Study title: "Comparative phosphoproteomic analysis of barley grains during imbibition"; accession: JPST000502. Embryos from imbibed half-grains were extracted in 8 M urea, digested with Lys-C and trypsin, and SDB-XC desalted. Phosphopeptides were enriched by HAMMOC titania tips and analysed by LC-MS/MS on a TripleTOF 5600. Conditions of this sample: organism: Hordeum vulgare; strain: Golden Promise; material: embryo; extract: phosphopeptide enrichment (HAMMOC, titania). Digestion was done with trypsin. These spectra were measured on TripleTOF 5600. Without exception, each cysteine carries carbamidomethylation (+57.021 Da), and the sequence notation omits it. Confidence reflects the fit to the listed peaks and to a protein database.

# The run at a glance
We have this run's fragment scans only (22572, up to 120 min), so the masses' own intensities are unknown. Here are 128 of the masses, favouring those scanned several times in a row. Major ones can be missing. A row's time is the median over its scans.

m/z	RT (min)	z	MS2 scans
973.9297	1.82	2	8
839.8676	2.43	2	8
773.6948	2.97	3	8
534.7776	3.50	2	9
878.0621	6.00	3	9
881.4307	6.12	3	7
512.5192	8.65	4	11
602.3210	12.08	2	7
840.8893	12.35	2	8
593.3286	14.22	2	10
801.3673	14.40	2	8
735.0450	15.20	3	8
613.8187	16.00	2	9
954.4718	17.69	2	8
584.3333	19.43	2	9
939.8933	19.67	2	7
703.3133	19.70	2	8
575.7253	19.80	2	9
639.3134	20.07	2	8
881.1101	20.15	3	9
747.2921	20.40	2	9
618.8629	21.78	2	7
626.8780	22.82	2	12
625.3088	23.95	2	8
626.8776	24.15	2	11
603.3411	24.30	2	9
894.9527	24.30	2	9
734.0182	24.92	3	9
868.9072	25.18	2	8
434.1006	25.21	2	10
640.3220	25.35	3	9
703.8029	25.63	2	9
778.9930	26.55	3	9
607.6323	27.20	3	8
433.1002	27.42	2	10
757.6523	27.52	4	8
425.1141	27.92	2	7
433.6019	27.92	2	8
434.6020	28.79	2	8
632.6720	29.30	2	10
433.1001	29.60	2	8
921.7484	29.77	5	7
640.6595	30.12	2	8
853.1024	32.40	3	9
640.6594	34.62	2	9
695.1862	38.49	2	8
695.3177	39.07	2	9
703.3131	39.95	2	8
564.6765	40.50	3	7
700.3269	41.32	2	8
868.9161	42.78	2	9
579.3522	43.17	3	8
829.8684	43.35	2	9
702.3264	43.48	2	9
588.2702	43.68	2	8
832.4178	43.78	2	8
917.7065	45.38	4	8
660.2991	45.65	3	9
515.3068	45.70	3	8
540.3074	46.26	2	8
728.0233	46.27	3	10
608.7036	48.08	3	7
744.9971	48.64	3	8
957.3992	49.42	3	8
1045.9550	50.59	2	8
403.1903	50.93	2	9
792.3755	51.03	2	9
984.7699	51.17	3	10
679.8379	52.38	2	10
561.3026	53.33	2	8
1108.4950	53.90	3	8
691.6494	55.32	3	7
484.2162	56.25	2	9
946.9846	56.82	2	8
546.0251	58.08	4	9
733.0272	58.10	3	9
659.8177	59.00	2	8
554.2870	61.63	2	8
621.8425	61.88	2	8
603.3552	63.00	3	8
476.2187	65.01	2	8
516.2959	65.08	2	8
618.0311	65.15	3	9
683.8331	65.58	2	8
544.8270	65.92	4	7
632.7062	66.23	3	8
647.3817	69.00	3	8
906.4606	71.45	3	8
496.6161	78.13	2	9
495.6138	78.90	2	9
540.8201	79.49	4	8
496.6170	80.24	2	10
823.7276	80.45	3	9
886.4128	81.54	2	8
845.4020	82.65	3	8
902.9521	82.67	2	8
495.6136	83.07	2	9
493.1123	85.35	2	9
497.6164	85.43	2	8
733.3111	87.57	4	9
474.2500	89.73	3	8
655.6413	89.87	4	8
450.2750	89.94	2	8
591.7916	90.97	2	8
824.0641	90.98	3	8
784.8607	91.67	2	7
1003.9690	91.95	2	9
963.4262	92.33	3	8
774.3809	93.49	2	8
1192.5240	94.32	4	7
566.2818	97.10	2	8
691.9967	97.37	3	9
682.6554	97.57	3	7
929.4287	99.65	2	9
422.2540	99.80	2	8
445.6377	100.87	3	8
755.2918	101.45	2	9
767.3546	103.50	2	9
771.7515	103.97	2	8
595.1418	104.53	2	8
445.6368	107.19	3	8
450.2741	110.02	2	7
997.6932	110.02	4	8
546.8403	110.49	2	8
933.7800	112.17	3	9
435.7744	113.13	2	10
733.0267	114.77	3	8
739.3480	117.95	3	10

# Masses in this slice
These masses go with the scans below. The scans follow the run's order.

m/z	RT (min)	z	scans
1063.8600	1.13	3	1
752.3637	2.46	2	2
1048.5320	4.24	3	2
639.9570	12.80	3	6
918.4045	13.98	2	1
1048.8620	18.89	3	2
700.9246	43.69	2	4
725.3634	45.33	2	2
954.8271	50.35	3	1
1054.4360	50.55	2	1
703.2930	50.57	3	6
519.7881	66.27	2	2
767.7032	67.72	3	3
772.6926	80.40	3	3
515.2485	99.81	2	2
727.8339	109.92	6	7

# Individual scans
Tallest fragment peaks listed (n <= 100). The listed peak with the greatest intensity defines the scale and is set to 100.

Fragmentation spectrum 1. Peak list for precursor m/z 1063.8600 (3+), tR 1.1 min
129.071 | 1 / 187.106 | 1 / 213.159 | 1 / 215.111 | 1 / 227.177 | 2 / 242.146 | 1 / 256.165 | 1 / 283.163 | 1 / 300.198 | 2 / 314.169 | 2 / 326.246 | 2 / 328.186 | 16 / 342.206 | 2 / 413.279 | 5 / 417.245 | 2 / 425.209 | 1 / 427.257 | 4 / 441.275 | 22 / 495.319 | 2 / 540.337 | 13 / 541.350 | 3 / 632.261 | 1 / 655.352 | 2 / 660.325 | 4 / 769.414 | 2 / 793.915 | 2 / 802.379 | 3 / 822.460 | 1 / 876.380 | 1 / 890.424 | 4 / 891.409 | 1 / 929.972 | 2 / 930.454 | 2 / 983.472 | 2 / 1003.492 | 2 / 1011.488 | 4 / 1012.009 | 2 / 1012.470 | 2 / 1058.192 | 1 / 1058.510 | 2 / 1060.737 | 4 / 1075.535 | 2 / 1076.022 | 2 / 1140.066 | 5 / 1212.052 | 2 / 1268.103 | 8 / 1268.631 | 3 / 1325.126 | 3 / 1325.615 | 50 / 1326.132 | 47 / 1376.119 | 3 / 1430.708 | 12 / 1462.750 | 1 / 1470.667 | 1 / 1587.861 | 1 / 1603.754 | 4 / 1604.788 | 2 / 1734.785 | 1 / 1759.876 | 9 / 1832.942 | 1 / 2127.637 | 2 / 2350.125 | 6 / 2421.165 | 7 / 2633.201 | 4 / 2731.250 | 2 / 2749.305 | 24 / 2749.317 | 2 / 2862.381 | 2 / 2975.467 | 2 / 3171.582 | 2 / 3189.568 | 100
Fragment annotation: a2 at 187.106, int. LV at 213.159, b3 at 328.186, y3 at 417.245, b4 at 441.275, b5 at 540.337, y5 at 660.325, b7 at 769.414, b14²⁺ at 793.915, y13²⁺ at 802.379, y7 at 890.424, y15²⁺ at 929.972, y8 at 1003.492, y16²⁺ at 1011.488, prec-NH3³⁺ at 1058.192, y17²⁺ at 1075.535, y18²⁺ at 1140.066, y21²⁺ at 1268.103, y22²⁺ at 1325.615, b13 at 1430.708, y13 at 1603.754, y14 at 1759.876, y19 at 2350.125, y20 at 2421.165, y22-NH3 at 2633.201, y23-H2O at 2731.250, y23 at 2749.305, y24 at 2862.381, y25 at 2975.467, prec at 3189.568
Best candidate: VDILVN[Deamidated]NAAEQYVRPCITEITEQDLER
Posterior probability: 0.95

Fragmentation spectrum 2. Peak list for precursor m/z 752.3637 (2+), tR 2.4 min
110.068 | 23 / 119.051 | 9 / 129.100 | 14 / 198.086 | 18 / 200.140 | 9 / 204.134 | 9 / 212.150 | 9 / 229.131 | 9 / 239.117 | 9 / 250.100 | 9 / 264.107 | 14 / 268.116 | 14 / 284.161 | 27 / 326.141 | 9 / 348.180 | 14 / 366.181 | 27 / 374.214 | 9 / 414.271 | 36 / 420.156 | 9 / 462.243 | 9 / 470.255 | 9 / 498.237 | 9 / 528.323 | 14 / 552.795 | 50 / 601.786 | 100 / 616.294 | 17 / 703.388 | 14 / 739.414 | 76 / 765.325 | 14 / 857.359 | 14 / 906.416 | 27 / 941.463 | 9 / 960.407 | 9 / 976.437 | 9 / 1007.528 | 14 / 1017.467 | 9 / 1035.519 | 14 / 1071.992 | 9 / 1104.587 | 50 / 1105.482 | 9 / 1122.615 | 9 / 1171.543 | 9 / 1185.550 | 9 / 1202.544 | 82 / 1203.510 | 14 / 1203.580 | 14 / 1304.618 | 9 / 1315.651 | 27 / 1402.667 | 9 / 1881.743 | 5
Fragment annotation: y2 at 204.134, b3-H2O at 284.161, y4 at 414.271, b5 at 470.255, y5 at 528.323, y11-H3PO4²⁺ at 552.795, y11²⁺ at 601.786, prec-H3PO4²⁺ at 703.388, y7 at 739.414, b7 at 765.325, y8 at 906.416, y10-H3PO4 at 1007.528, y11-H3PO4 at 1104.587, y10 at 1105.482, y11-NH3 at 1185.550, y11 at 1202.544, y12 at 1315.651, y13 at 1402.667
Best candidate: TSLPAQS[Phospho]PNNPLGK
Posterior probability: 0.99

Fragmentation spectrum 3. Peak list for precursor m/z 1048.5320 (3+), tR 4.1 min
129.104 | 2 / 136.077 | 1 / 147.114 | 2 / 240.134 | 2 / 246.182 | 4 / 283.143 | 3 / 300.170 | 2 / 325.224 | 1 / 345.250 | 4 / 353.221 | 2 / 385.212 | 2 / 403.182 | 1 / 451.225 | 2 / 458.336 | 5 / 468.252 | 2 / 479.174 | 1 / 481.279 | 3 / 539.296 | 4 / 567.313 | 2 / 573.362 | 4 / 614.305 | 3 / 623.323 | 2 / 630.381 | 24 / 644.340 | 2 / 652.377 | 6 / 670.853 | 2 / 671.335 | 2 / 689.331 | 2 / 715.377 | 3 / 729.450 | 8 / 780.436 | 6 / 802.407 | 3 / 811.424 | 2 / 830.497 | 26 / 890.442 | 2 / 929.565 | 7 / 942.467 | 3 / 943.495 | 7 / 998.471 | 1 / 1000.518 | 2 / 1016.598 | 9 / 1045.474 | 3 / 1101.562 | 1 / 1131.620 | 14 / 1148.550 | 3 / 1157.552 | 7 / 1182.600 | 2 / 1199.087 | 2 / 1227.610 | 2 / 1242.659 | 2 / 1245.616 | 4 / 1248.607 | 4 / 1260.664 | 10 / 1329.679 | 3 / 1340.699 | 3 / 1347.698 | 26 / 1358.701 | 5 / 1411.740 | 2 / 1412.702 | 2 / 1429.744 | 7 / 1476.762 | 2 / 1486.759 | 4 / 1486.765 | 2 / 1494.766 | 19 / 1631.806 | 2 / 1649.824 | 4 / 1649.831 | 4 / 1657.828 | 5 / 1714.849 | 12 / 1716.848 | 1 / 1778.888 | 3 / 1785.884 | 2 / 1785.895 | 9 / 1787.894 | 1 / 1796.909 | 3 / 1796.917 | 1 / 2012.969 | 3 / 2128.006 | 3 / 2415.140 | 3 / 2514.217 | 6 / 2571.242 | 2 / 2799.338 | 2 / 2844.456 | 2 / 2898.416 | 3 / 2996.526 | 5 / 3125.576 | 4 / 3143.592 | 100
Fragment annotation: imm(Y) at 136.077, y1 at 147.114, int. PAA at 240.134, y2 at 246.182, b3-NH3 at 283.143, b3 at 300.170, y3 at 345.250, int. DSVT at 403.182, b5-NH3 at 451.225, y4 at 458.336, b5 at 468.252, int. FSED at 479.174, int. PAAIQ at 481.279, b6 at 539.296, y5 at 573.362, b13-H2O²⁺ at 614.305, b13²⁺ at 623.323, y6 at 630.381, int. PAAIQY at 644.340, b7 at 652.377, b14-H2O²⁺ at 670.853, b14-NH3²⁺ at 671.335, b15²⁺ at 715.377, y7 at 729.450, b8 at 780.436, y8 at 830.497, b18-NH3²⁺ at 890.442, y9 at 929.565, b19²⁺ at 942.467, b9 at 943.495, b20-NH3²⁺ at 998.471, b10 at 1000.518, y10 at 1016.598, b11 at 1101.562, y11 at 1131.620, b23-H2O²⁺ at 1148.550, b23²⁺ at 1157.552, y23²⁺ at 1182.600, b24-H2O²⁺ at 1199.087, b13-H2O at 1227.610, y12-H2O at 1242.659, b13 at 1245.616, b25-H2O²⁺ at 1248.607, y12 at 1260.664, y13-H2O at 1329.679, b14-H2O at 1340.699, y13 at 1347.698, b14 at 1358.701, b15-H2O at 1411.740, b15-NH3 at 1412.702, b15 at 1429.744, y14-H2O at 1476.762, b16 at 1486.765, y14 at 1494.766, b17-H2O at 1631.806, b17 at 1649.831, y15 at 1657.828, y16 at 1714.849, b18-H2O at 1778.888, y17 at 1785.895, b18 at 1796.909, b20 at 2012.969, b21 at 2128.006, b24 at 2415.140, b25 at 2514.217, b26 at 2571.242, b28 at 2799.338, y28 at 2844.456, b29 at 2898.416, prec at 3143.592
Best candidate: NGKPAAIQYGTGSIAGYFSEDSVTVGDLVVK
Posterior probability: 0.99

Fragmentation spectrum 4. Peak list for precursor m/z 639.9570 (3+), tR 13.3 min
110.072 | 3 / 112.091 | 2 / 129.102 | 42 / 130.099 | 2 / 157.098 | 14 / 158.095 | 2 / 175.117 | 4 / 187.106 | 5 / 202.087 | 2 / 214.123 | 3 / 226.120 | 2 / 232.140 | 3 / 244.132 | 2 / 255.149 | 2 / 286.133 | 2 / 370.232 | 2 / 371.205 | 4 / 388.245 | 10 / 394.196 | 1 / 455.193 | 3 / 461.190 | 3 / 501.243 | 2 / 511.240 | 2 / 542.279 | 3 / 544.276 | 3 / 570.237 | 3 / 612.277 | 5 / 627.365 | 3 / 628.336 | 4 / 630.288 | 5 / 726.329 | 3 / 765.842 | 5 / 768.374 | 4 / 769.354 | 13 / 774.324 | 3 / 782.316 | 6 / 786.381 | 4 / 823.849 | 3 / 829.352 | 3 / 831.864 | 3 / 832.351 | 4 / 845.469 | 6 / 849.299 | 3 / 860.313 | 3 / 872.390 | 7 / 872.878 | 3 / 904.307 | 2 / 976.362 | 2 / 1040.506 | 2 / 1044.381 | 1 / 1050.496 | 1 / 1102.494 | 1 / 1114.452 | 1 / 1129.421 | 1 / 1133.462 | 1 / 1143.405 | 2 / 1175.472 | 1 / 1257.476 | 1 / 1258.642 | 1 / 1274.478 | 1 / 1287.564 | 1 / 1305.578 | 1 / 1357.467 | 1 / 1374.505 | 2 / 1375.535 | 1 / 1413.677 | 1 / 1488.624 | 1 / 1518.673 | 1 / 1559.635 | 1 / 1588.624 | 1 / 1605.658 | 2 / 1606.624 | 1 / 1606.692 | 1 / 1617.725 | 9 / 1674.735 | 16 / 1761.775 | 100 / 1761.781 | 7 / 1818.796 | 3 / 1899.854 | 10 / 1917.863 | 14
Fragment annotation: no assignments
Best candidate: no reliable match

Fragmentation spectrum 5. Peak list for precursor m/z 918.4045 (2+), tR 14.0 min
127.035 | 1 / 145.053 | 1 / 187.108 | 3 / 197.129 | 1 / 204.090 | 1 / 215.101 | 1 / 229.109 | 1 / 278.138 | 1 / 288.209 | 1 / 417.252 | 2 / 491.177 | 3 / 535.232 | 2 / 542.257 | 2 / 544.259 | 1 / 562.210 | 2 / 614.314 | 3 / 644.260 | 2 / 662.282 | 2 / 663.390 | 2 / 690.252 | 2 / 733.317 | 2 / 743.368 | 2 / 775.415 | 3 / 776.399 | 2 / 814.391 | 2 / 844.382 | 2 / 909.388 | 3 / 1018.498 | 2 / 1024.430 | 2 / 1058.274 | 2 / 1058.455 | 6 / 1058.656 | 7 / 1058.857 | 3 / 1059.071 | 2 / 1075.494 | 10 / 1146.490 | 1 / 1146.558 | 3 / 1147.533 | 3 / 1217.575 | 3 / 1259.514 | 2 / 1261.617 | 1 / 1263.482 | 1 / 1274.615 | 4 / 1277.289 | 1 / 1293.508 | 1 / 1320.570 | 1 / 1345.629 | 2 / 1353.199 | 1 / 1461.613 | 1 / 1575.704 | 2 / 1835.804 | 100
Fragment annotation: y3 at 417.252, b4 at 491.177, b5 at 562.210, prec-H2O²⁺ at 909.388, y10 at 1018.498, y11-NH3 at 1058.455, y11 at 1075.494, y12 at 1146.558, y13 at 1217.575, y14 at 1274.615, y15 at 1345.629, y17 at 1575.704, prec at 1835.804
Best candidate: YPDDAGAAGGADSVGDELR
Posterior probability: 0.90

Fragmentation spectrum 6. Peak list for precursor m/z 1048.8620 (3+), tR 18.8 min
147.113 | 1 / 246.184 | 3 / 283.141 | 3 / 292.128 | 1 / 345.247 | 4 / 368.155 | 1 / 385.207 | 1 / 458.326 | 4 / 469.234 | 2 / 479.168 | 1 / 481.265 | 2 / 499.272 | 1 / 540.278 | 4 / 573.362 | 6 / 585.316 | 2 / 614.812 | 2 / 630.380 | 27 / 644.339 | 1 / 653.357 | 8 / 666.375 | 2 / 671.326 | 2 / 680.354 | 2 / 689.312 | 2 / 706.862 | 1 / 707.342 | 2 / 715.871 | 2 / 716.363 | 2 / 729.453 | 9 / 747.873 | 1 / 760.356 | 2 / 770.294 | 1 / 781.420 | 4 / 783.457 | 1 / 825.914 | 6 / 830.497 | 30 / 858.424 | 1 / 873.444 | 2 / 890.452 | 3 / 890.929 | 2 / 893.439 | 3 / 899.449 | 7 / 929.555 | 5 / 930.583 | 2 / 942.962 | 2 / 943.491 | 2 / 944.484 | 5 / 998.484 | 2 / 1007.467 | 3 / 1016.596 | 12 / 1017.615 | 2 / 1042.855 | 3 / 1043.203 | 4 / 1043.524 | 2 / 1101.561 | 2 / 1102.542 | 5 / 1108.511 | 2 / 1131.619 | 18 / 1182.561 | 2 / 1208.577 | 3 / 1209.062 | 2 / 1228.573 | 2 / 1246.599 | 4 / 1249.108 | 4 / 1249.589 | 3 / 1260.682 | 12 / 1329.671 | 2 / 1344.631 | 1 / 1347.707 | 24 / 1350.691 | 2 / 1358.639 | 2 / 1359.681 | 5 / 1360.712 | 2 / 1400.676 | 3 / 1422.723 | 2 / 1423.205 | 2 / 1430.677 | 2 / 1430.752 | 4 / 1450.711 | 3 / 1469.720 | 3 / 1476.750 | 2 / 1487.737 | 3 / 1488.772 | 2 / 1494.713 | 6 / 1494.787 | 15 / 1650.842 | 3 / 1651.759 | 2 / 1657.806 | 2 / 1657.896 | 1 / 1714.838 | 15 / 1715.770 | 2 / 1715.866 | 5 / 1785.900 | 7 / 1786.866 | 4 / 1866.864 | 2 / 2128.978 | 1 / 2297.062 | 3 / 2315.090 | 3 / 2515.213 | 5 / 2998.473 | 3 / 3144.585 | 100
Relative to scan 3, the neutral mass is about 0.99 Da heavier. Recurring here: that scan's y10, y11, y12, y13, y14, y15, y16 and y17. Moved by the same mass: that scan's b5 to 469.234, b6 to 540.278, b7 to 653.357, b8 to 781.420, b9 to 944.484.
Fragment annotation: y1 at 147.113, y2 at 246.184, b3-H2O at 283.141, int. QY at 292.128, y3 at 345.247, int. VGDL at 385.207, y4 at 458.326, b5 at 469.234, b6 at 540.278, y5 at 573.362, b13-H2O²⁺ at 614.812, y6 at 630.380, int. PAAIQY at 644.339, b7 at 653.357, b14²⁺ at 680.354, b15-H2O²⁺ at 706.862, b15-NH3²⁺ at 707.342, b15²⁺ at 715.871, y7 at 729.453, y14²⁺ at 747.873, b8 at 781.420, b17²⁺ at 825.914, y8 at 830.497, b18-H2O²⁺ at 890.452, b18-NH3²⁺ at 890.929, y17²⁺ at 893.439, b18²⁺ at 899.449, y9 at 929.555, b19²⁺ at 942.962, b9 at 944.484, b20-H2O²⁺ at 998.484, b20²⁺ at 1007.467, y10 at 1016.596, prec-H2O³⁺ at 1042.855, prec-NH3³⁺ at 1043.203, b11 at 1102.542, b22²⁺ at 1108.511, y11 at 1131.619, y23²⁺ at 1182.561, b24²⁺ at 1208.577, b13-H2O at 1228.573, b13 at 1246.599, b25-H2O²⁺ at 1249.108, b25-NH3²⁺ at 1249.589, y12 at 1260.682, y13-H2O at 1329.671, y13 at 1347.707, b14 at 1359.681, b28²⁺ at 1400.676, y28²⁺ at 1422.723, b15 at 1430.752, b16-H2O at 1469.720, y14-H2O at 1476.750, b16 at 1487.737, y14 at 1494.787, b17 at 1650.842, y15 at 1657.806, y16 at 1714.838, y17 at 1785.900, b21 at 2128.978, b23-H2O at 2297.062, b23 at 2315.090, b25 at 2515.213, b30 at 2998.473, prec at 3144.585
Best candidate: N[Deamidated]GKPAAIQYGTGSIAGYFSEDSVTVGDLVVK
Posterior probability: 0.98

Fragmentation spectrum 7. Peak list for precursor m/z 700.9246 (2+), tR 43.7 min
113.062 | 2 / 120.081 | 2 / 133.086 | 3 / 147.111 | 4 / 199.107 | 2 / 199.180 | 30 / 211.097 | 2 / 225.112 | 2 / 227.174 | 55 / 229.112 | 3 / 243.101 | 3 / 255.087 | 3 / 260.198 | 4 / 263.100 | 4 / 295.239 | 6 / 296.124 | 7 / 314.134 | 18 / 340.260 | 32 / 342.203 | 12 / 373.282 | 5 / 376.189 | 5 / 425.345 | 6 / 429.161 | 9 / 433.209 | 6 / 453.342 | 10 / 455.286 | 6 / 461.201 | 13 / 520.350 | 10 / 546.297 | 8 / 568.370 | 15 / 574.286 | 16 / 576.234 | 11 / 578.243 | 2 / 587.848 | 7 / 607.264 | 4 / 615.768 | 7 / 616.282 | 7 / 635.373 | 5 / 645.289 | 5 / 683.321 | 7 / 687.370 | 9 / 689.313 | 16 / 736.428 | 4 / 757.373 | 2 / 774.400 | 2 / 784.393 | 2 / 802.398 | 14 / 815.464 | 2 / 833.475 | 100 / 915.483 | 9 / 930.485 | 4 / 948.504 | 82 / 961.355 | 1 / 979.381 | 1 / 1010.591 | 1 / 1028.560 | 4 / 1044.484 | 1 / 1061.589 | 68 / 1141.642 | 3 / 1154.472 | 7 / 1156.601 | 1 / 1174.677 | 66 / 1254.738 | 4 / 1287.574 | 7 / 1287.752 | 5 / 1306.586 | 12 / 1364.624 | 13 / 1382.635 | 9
Fragment annotation: imm(F) at 120.081, y1 at 147.111, int. PT at 199.107, a2 at 199.180, b2 at 227.174, y2 at 260.198, int. DF at 263.100, int. DPT-H2O at 296.124, int. DPT at 314.134, b3 at 340.260, int. LLD at 342.203, y3 at 373.282, int. DFL at 376.189, int. DPTD at 429.161, b4 at 453.342, int. LLLD at 455.286, int. PTDF at 461.201, y4 at 520.350, b5 at 568.370, int. PTDFL at 574.286, y10²⁺ at 587.848, y5 at 635.373, int. PTDFLI at 687.370, y6 at 736.428, y7-H2O at 815.464, y7 at 833.475, y8-H2O at 930.485, y8 at 948.504, b9 at 1028.560, y9 at 1061.589, b10 at 1141.642, y10 at 1174.677, b11 at 1254.738, y11 at 1287.752
Best candidate: ILLLDPTDFLIK
Posterior probability: 0.50
Competing matches: LLLLDPTDFLIK, 0.50

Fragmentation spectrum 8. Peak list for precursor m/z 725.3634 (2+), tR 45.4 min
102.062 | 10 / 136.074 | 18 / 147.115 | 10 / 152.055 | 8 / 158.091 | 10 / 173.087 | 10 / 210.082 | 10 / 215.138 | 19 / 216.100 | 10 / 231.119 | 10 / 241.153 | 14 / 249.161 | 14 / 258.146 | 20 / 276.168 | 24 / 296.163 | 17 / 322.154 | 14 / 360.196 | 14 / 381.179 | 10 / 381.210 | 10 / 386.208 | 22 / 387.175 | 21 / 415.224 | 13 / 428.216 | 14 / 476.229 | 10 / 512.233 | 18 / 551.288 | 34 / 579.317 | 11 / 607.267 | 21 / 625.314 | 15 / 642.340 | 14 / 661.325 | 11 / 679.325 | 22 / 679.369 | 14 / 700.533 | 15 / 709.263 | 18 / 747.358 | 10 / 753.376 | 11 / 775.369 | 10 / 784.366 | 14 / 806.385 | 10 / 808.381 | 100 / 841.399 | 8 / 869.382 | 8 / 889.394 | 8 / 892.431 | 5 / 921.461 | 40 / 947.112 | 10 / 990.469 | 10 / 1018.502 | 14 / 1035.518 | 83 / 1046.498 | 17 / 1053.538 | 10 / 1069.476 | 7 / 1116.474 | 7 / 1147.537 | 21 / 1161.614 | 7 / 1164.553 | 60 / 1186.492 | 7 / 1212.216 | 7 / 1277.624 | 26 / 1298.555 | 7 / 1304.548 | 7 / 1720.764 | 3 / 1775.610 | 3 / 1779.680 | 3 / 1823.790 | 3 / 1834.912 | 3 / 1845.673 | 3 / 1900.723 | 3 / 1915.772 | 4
Fragment annotation: y1 at 147.115, y2-H2O at 258.146, y3-H2O at 386.208, b4 at 415.224, int. ALEN at 428.216, b5-NH3 at 512.233, y4 at 551.288, b6-NH3 at 625.314, b6 at 642.340, y5-H2O at 661.325, b7-H2O at 753.376, y6 at 808.381, y7 at 921.461, y8-NH3 at 1018.502, y8 at 1035.518, b9 at 1046.498, y9-NH3 at 1147.537, y9 at 1164.553, y10 at 1277.624
Best candidate: TALENLEQFQEK
Posterior probability: 0.99

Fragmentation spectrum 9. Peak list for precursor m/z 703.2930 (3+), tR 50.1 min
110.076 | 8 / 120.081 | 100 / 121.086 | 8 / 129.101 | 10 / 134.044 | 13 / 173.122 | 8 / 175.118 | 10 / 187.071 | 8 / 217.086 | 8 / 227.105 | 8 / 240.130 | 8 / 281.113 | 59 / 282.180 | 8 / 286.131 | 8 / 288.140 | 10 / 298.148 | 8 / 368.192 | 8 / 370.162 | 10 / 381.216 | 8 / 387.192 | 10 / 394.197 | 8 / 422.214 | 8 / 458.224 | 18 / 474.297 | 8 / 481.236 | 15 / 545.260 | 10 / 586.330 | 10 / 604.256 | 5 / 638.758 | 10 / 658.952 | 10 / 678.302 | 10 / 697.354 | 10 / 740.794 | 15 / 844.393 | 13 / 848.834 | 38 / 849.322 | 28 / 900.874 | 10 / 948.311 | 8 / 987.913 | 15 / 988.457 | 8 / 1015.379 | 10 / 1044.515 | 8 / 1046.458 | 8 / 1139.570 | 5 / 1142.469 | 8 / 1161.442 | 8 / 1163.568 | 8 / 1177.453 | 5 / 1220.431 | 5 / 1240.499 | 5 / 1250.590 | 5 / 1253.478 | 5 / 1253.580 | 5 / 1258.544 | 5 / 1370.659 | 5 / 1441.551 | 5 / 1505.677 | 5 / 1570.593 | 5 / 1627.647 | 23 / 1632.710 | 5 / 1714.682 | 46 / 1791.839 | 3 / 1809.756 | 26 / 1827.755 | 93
Fragment annotation: imm(F) at 120.081, imm(F) isotope at 121.086, y1 at 134.044, b2-H2O at 240.130, y2 at 281.113, b3-NH3 at 370.162, b3 at 387.192, y3 at 394.197, b4 at 458.224, y4 at 481.236, b5 at 586.330, b11²⁺ at 638.758, b6-H2O at 697.354, b13²⁺ at 740.794, b7 at 844.393, b15-H2O²⁺ at 848.834, b15-NH3²⁺ at 849.322, b17²⁺ at 987.913, b9 at 1046.458, y10 at 1177.453, b14 at 1627.647, b15 at 1714.682, b16-H2O at 1809.756, b16 at 1827.755
Best candidate: KEEAKEESDDDM[Oxidation]GFSLFD
Posterior probability: 0.99

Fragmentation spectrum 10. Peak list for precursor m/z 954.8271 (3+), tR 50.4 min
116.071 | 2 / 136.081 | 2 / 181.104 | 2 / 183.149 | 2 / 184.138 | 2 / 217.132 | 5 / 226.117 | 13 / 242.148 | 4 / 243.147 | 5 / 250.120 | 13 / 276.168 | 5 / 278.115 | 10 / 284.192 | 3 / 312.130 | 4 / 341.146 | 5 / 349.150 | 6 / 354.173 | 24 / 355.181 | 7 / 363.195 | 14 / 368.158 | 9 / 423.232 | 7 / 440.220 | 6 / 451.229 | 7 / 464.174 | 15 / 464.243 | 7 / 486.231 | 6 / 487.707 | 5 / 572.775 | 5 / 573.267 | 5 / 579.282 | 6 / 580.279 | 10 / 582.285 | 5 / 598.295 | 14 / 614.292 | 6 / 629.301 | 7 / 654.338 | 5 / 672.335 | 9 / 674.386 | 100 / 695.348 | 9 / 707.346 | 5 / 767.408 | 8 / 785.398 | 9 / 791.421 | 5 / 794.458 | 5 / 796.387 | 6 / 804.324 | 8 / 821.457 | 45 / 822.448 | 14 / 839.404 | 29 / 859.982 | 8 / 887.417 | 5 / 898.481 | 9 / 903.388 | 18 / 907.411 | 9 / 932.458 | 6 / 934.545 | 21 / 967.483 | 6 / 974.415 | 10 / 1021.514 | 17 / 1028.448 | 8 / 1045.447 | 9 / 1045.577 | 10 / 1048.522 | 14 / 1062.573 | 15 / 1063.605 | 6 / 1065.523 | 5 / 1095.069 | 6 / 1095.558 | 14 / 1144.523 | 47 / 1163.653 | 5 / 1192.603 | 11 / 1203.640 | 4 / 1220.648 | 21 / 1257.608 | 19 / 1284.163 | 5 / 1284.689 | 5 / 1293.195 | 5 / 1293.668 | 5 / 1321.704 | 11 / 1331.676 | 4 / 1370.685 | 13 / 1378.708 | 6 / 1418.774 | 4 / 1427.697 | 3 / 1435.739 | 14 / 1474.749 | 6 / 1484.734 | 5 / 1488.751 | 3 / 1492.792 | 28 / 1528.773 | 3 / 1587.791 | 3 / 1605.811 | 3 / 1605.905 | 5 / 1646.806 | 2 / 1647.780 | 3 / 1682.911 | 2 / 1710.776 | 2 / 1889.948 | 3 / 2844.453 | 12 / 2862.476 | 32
Fragment annotation: int. QL at 242.148, a2 at 250.120, y2 at 276.168, b2 at 278.115, int. PNE at 341.146, b3 at 349.150, y3 at 363.195, b4 at 464.174, y4 at 464.243, int. PNEVAA at 582.285, y6 at 674.386, b7 at 804.324, y7 at 821.457, y17²⁺ at 859.982, b8 at 903.388, y8 at 934.545, b9 at 974.415, b10-NH3 at 1028.448, b10 at 1045.447, y9-NH3 at 1045.577, y9 at 1062.573, b11 at 1144.523, y10 at 1163.653, y11-NH3 at 1203.640, y11 at 1220.648, b12 at 1257.608, y26-H2O²⁺ at 1284.163, y26-NH3²⁺ at 1284.689, y26²⁺ at 1293.195, y12 at 1321.704, b13 at 1370.685, y13 at 1378.708, b14 at 1427.697, y14 at 1435.739, y15-H2O at 1474.749, b15 at 1484.734, y15 at 1492.792
Best candidate: NYADPNEVAAVILGGGTGTQLFPLTSTR
Posterior probability: 0.99

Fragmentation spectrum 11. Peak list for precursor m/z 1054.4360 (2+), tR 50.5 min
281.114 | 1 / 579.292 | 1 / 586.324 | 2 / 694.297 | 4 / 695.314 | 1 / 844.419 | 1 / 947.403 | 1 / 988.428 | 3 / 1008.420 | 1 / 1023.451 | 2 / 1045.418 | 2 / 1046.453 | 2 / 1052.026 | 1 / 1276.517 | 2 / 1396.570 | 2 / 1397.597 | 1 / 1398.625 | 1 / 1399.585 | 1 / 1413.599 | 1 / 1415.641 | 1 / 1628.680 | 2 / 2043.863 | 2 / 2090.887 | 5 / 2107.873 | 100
Same neutral mass as scan 9, at another charge and at about the same time. Shared peaks include that scan's b5, b9 and y2.
Fragment annotation: y2 at 281.114, b5 at 586.324, b7 at 844.419, prec-H2O²⁺ at 1045.418, b9 at 1046.453, b11 at 1276.517, prec at 2107.873
Best candidate: KEEAKEESDDDM[Oxidation]GFSLFD
Posterior probability: 0.90

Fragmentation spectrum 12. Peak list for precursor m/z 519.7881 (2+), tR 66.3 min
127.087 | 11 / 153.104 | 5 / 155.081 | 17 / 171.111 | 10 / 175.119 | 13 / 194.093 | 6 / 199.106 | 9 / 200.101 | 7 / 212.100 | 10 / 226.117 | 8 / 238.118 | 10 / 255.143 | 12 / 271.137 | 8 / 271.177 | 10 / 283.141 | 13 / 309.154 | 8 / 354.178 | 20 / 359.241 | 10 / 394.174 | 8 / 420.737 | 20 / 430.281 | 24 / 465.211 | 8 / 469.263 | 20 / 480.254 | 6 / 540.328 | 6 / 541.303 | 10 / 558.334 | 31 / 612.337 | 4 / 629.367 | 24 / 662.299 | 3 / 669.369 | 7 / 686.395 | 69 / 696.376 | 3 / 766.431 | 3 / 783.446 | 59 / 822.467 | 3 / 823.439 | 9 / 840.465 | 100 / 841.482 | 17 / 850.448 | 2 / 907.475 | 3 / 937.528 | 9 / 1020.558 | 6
Fragment annotation: int. PG-CO at 127.087, int. PG at 155.081, a2 at 171.111, y1 at 175.119, b2 at 199.106, int. AQ at 200.101, int. PGA at 226.117, b3-H2O at 238.118, y2-NH3 at 271.177, int. GPGA at 283.141, int. PGPG at 309.154, int. PGAQ at 354.178, y3 at 359.241, y9²⁺ at 420.737, y4 at 430.281, y10²⁺ at 469.263, y5-NH3 at 541.303, y5 at 558.334, y6-NH3 at 612.337, y6 at 629.367, y7-NH3 at 669.369, y7 at 686.395, y8-NH3 at 766.431, y8 at 783.446, y9-NH3 at 823.439, y9 at 840.465, y10 at 937.528
Best candidate: TPGPGAQAALR
Posterior probability: 0.99

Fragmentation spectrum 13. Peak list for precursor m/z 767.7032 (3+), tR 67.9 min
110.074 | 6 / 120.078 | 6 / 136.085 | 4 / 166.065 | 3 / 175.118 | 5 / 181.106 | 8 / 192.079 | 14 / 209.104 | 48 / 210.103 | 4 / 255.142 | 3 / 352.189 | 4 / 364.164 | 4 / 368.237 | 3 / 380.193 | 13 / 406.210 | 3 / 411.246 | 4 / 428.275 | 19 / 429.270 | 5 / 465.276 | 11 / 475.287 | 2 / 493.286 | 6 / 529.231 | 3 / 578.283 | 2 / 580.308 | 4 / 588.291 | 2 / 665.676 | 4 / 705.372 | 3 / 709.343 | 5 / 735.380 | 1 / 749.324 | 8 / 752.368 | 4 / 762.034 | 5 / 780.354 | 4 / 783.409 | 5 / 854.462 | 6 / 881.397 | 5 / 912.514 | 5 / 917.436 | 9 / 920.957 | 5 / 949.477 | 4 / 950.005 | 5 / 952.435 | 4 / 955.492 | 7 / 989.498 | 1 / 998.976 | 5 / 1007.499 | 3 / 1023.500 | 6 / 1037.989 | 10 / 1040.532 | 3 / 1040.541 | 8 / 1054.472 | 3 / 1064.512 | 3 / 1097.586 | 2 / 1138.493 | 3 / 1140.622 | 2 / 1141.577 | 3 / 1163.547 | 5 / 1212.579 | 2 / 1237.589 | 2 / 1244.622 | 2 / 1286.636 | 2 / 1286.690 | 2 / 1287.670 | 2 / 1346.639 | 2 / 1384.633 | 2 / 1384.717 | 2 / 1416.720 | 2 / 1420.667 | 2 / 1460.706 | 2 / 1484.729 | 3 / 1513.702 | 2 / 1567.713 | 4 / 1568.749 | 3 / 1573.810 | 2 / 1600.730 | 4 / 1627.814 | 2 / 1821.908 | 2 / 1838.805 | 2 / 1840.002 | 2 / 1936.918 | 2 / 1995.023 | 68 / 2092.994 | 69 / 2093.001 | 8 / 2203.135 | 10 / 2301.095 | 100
Fragment annotation: y1 at 175.118, a2 at 181.106, b2 at 209.104, int. PGGPA at 380.193, y3-NH3 at 411.246, y3 at 428.275, b7 at 588.291, b15-H2O²⁺ at 752.368, prec-NH3³⁺ at 762.034, y6 at 780.354, y7-H3PO4 at 783.409, y8-H3PO4 at 854.462, y7 at 881.397, b10 at 917.436, y18-H3PO4²⁺ at 949.477, y8 at 952.435, y19-H2O²⁺ at 1037.989, y9-H3PO4 at 1040.541, b11 at 1064.512, y9 at 1138.493, y10 at 1237.589, y11-H3PO4 at 1286.690, y11 at 1384.633, y12 at 1513.702, y13 at 1600.730, y19-H3PO4 at 1995.023, y19 at 2092.994, prec at 2301.095
Best candidate: AHPGGPALSEFVWATGNT[Phospho]PRR
Posterior probability: 0.95

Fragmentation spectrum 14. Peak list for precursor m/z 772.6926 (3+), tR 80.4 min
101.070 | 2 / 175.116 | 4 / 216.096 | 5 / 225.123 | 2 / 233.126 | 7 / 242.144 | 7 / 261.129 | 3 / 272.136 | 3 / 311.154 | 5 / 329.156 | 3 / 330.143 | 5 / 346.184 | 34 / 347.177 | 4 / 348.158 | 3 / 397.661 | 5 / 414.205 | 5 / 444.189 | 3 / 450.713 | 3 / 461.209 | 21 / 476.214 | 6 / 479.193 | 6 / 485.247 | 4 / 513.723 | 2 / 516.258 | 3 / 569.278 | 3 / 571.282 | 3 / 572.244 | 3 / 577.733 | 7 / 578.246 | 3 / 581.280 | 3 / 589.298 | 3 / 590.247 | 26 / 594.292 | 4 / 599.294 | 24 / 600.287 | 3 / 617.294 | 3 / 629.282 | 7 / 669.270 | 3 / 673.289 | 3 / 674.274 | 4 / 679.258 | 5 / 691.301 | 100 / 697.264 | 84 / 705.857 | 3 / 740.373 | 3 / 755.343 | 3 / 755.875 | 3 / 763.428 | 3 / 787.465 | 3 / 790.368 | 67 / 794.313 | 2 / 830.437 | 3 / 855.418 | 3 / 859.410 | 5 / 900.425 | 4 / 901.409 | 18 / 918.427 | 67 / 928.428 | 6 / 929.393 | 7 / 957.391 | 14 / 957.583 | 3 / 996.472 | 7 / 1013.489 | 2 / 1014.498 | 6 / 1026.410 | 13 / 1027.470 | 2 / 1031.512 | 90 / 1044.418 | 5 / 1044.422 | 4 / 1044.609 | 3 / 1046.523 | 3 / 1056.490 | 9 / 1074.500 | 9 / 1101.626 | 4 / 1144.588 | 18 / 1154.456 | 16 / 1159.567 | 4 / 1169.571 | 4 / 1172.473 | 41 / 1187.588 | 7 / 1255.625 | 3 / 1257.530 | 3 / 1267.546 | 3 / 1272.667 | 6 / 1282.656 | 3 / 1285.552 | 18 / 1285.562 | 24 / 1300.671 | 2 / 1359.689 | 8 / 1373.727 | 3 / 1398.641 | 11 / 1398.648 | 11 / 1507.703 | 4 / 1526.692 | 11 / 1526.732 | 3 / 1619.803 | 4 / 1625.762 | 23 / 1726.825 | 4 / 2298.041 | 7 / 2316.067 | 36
Fragment annotation: imm(Q) at 101.070, y1 at 175.116, int. SQ at 216.096, y2-NH3 at 272.136, y3-NH3 at 329.156, int. PYS-H2O at 330.143, y3 at 346.184, int. PYS at 348.158, b7²⁺ at 397.661, b4-H3PO4 at 414.205, y4-NH3 at 444.189, y8-H2O²⁺ at 450.713, y4 at 461.209, int. PYSQ at 476.214, b8²⁺ at 479.193, b5-H3PO4 at 485.247, y9²⁺ at 516.258, y5-H2O at 572.244, b10-H2O²⁺ at 577.733, int. PYSQI at 589.298, y5 at 590.247, b11-H3PO4²⁺ at 594.292, b6-H3PO4 at 599.294, a6 at 669.270, y6-H2O at 673.289, y6-NH3 at 674.274, b6-H2O at 679.258, y6 at 691.301, b6 at 697.264, b13-NH3²⁺ at 755.343, y7 at 790.368, b7 at 794.313, b8-H3PO4 at 859.410, y8-H2O at 900.425, y8-NH3 at 901.409, y8 at 918.427, b16²⁺ at 928.428, a8 at 929.393, b8 at 957.391, y9-H2O at 1013.489, y9-NH3 at 1014.498, b9-H2O at 1026.410, y9 at 1031.512, b9 at 1044.418, b10-H3PO4 at 1074.500, y10 at 1144.588, b10-H2O at 1154.456, b10 at 1172.473, b11-H3PO4 at 1187.588, y11-NH3 at 1255.625, b11-H2O at 1267.546, y11 at 1272.667, b11 at 1285.562, b12-H3PO4 at 1300.671, y12 at 1359.689, b12 at 1398.641, b13 at 1526.692, y14 at 1619.803, b14 at 1625.762, b15 at 1726.825, prec at 2316.067
Best candidate: RTSS[Phospho]ANPYSQILQVTEDGNR
Posterior probability: 0.45
Competing matches: RTS[Phospho]SANPYSQILQVTEDGNR, 0.35; RT[Phospho]SSANPYSQILQVTEDGNR, 0.20

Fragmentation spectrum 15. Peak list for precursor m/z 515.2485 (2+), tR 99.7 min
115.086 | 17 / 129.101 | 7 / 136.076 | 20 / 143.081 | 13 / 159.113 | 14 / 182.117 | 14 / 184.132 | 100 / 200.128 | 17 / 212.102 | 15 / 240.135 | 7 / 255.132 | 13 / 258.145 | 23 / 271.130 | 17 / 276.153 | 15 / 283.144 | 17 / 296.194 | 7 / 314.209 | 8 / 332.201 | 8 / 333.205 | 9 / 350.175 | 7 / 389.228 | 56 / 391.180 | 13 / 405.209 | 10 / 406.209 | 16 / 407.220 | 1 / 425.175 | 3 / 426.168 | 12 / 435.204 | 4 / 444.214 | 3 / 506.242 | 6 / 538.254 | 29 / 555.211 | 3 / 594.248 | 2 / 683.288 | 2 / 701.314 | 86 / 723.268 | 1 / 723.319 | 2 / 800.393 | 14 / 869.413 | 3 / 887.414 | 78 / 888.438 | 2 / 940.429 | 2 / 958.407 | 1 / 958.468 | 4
Fragment annotation: a2 at 115.086, y1-H2O at 129.101, imm(Y) at 136.076, b2 at 143.081, b3-H2O at 212.102, y2-H2O at 258.145, y2 at 276.153, y3 at 391.180, int. YFD at 426.168, y7-H2O²⁺ at 435.204, y7²⁺ at 444.214, prec-H2O²⁺ at 506.242, y4 at 538.254, int. YFDE at 555.211, y5 at 701.314, y6 at 800.393, y7-H2O at 869.413, y7 at 887.414, y8-H2O at 940.429, y8 at 958.468
Best candidate: AASVYFDEK
Posterior probability: 0.99

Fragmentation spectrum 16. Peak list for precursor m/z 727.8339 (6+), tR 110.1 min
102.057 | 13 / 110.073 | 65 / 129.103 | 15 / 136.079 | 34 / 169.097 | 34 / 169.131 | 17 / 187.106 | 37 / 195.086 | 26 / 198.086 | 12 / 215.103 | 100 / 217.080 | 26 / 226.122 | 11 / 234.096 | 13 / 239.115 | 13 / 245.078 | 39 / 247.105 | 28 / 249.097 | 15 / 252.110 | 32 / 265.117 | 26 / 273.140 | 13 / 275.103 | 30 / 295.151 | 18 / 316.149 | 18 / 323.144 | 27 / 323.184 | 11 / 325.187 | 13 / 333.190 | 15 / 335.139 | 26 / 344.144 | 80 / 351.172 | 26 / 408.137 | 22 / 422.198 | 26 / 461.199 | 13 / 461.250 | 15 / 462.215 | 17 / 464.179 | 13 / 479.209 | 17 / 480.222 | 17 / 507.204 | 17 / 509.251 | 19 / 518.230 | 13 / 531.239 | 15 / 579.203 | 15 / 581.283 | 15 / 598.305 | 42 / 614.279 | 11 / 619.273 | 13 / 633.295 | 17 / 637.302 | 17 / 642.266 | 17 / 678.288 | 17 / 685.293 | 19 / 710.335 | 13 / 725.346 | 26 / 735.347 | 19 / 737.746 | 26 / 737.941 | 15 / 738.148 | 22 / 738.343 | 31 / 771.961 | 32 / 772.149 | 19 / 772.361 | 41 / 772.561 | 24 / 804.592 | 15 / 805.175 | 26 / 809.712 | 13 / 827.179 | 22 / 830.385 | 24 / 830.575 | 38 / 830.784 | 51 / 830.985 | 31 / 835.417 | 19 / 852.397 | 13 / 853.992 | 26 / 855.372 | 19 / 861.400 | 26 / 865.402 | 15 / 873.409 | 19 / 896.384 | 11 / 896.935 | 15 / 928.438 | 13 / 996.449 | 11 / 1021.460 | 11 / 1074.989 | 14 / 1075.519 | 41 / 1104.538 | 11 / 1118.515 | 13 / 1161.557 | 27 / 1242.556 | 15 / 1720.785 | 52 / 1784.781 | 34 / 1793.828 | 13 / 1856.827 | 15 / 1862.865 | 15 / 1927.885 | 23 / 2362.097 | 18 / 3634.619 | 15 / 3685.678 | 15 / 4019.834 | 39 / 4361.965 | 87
Fragment annotation: no assignments
Best candidate: none found

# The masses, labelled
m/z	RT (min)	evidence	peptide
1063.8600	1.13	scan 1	VDILVN[Deamidated]NAAEQYVRPCITEITEQDLER
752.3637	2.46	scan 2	TSLPAQS[Phospho]PNNPLGK
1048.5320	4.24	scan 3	NGKPAAIQYGTGSIAGYFSEDSVTVGDLVVK
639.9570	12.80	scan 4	no label
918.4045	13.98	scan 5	YPDDAGAAGGADSVGDELR
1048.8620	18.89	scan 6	N[Deamidated]GKPAAIQYGTGSIAGYFSEDSVTVGDLVVK
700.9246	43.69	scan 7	ILLLDPTDFLIK (I or L uncertain)
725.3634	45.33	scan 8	TALENLEQFQEK
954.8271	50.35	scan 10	NYADPNEVAAVILGGGTGTQLFPLTSTR
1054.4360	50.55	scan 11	KEEAKEESDDDM[Oxidation]GFSLFD
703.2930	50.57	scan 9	KEEAKEESDDDM[Oxidation]GFSLFD
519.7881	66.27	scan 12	TPGPGAQAALR
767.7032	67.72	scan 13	AHPGGPALSEFVWATGNT[Phospho]PRR
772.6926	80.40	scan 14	RTSS[Phospho]ANPYSQILQVTEDGNR (site uncertain)
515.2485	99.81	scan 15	AASVYFDEK
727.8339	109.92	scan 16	no label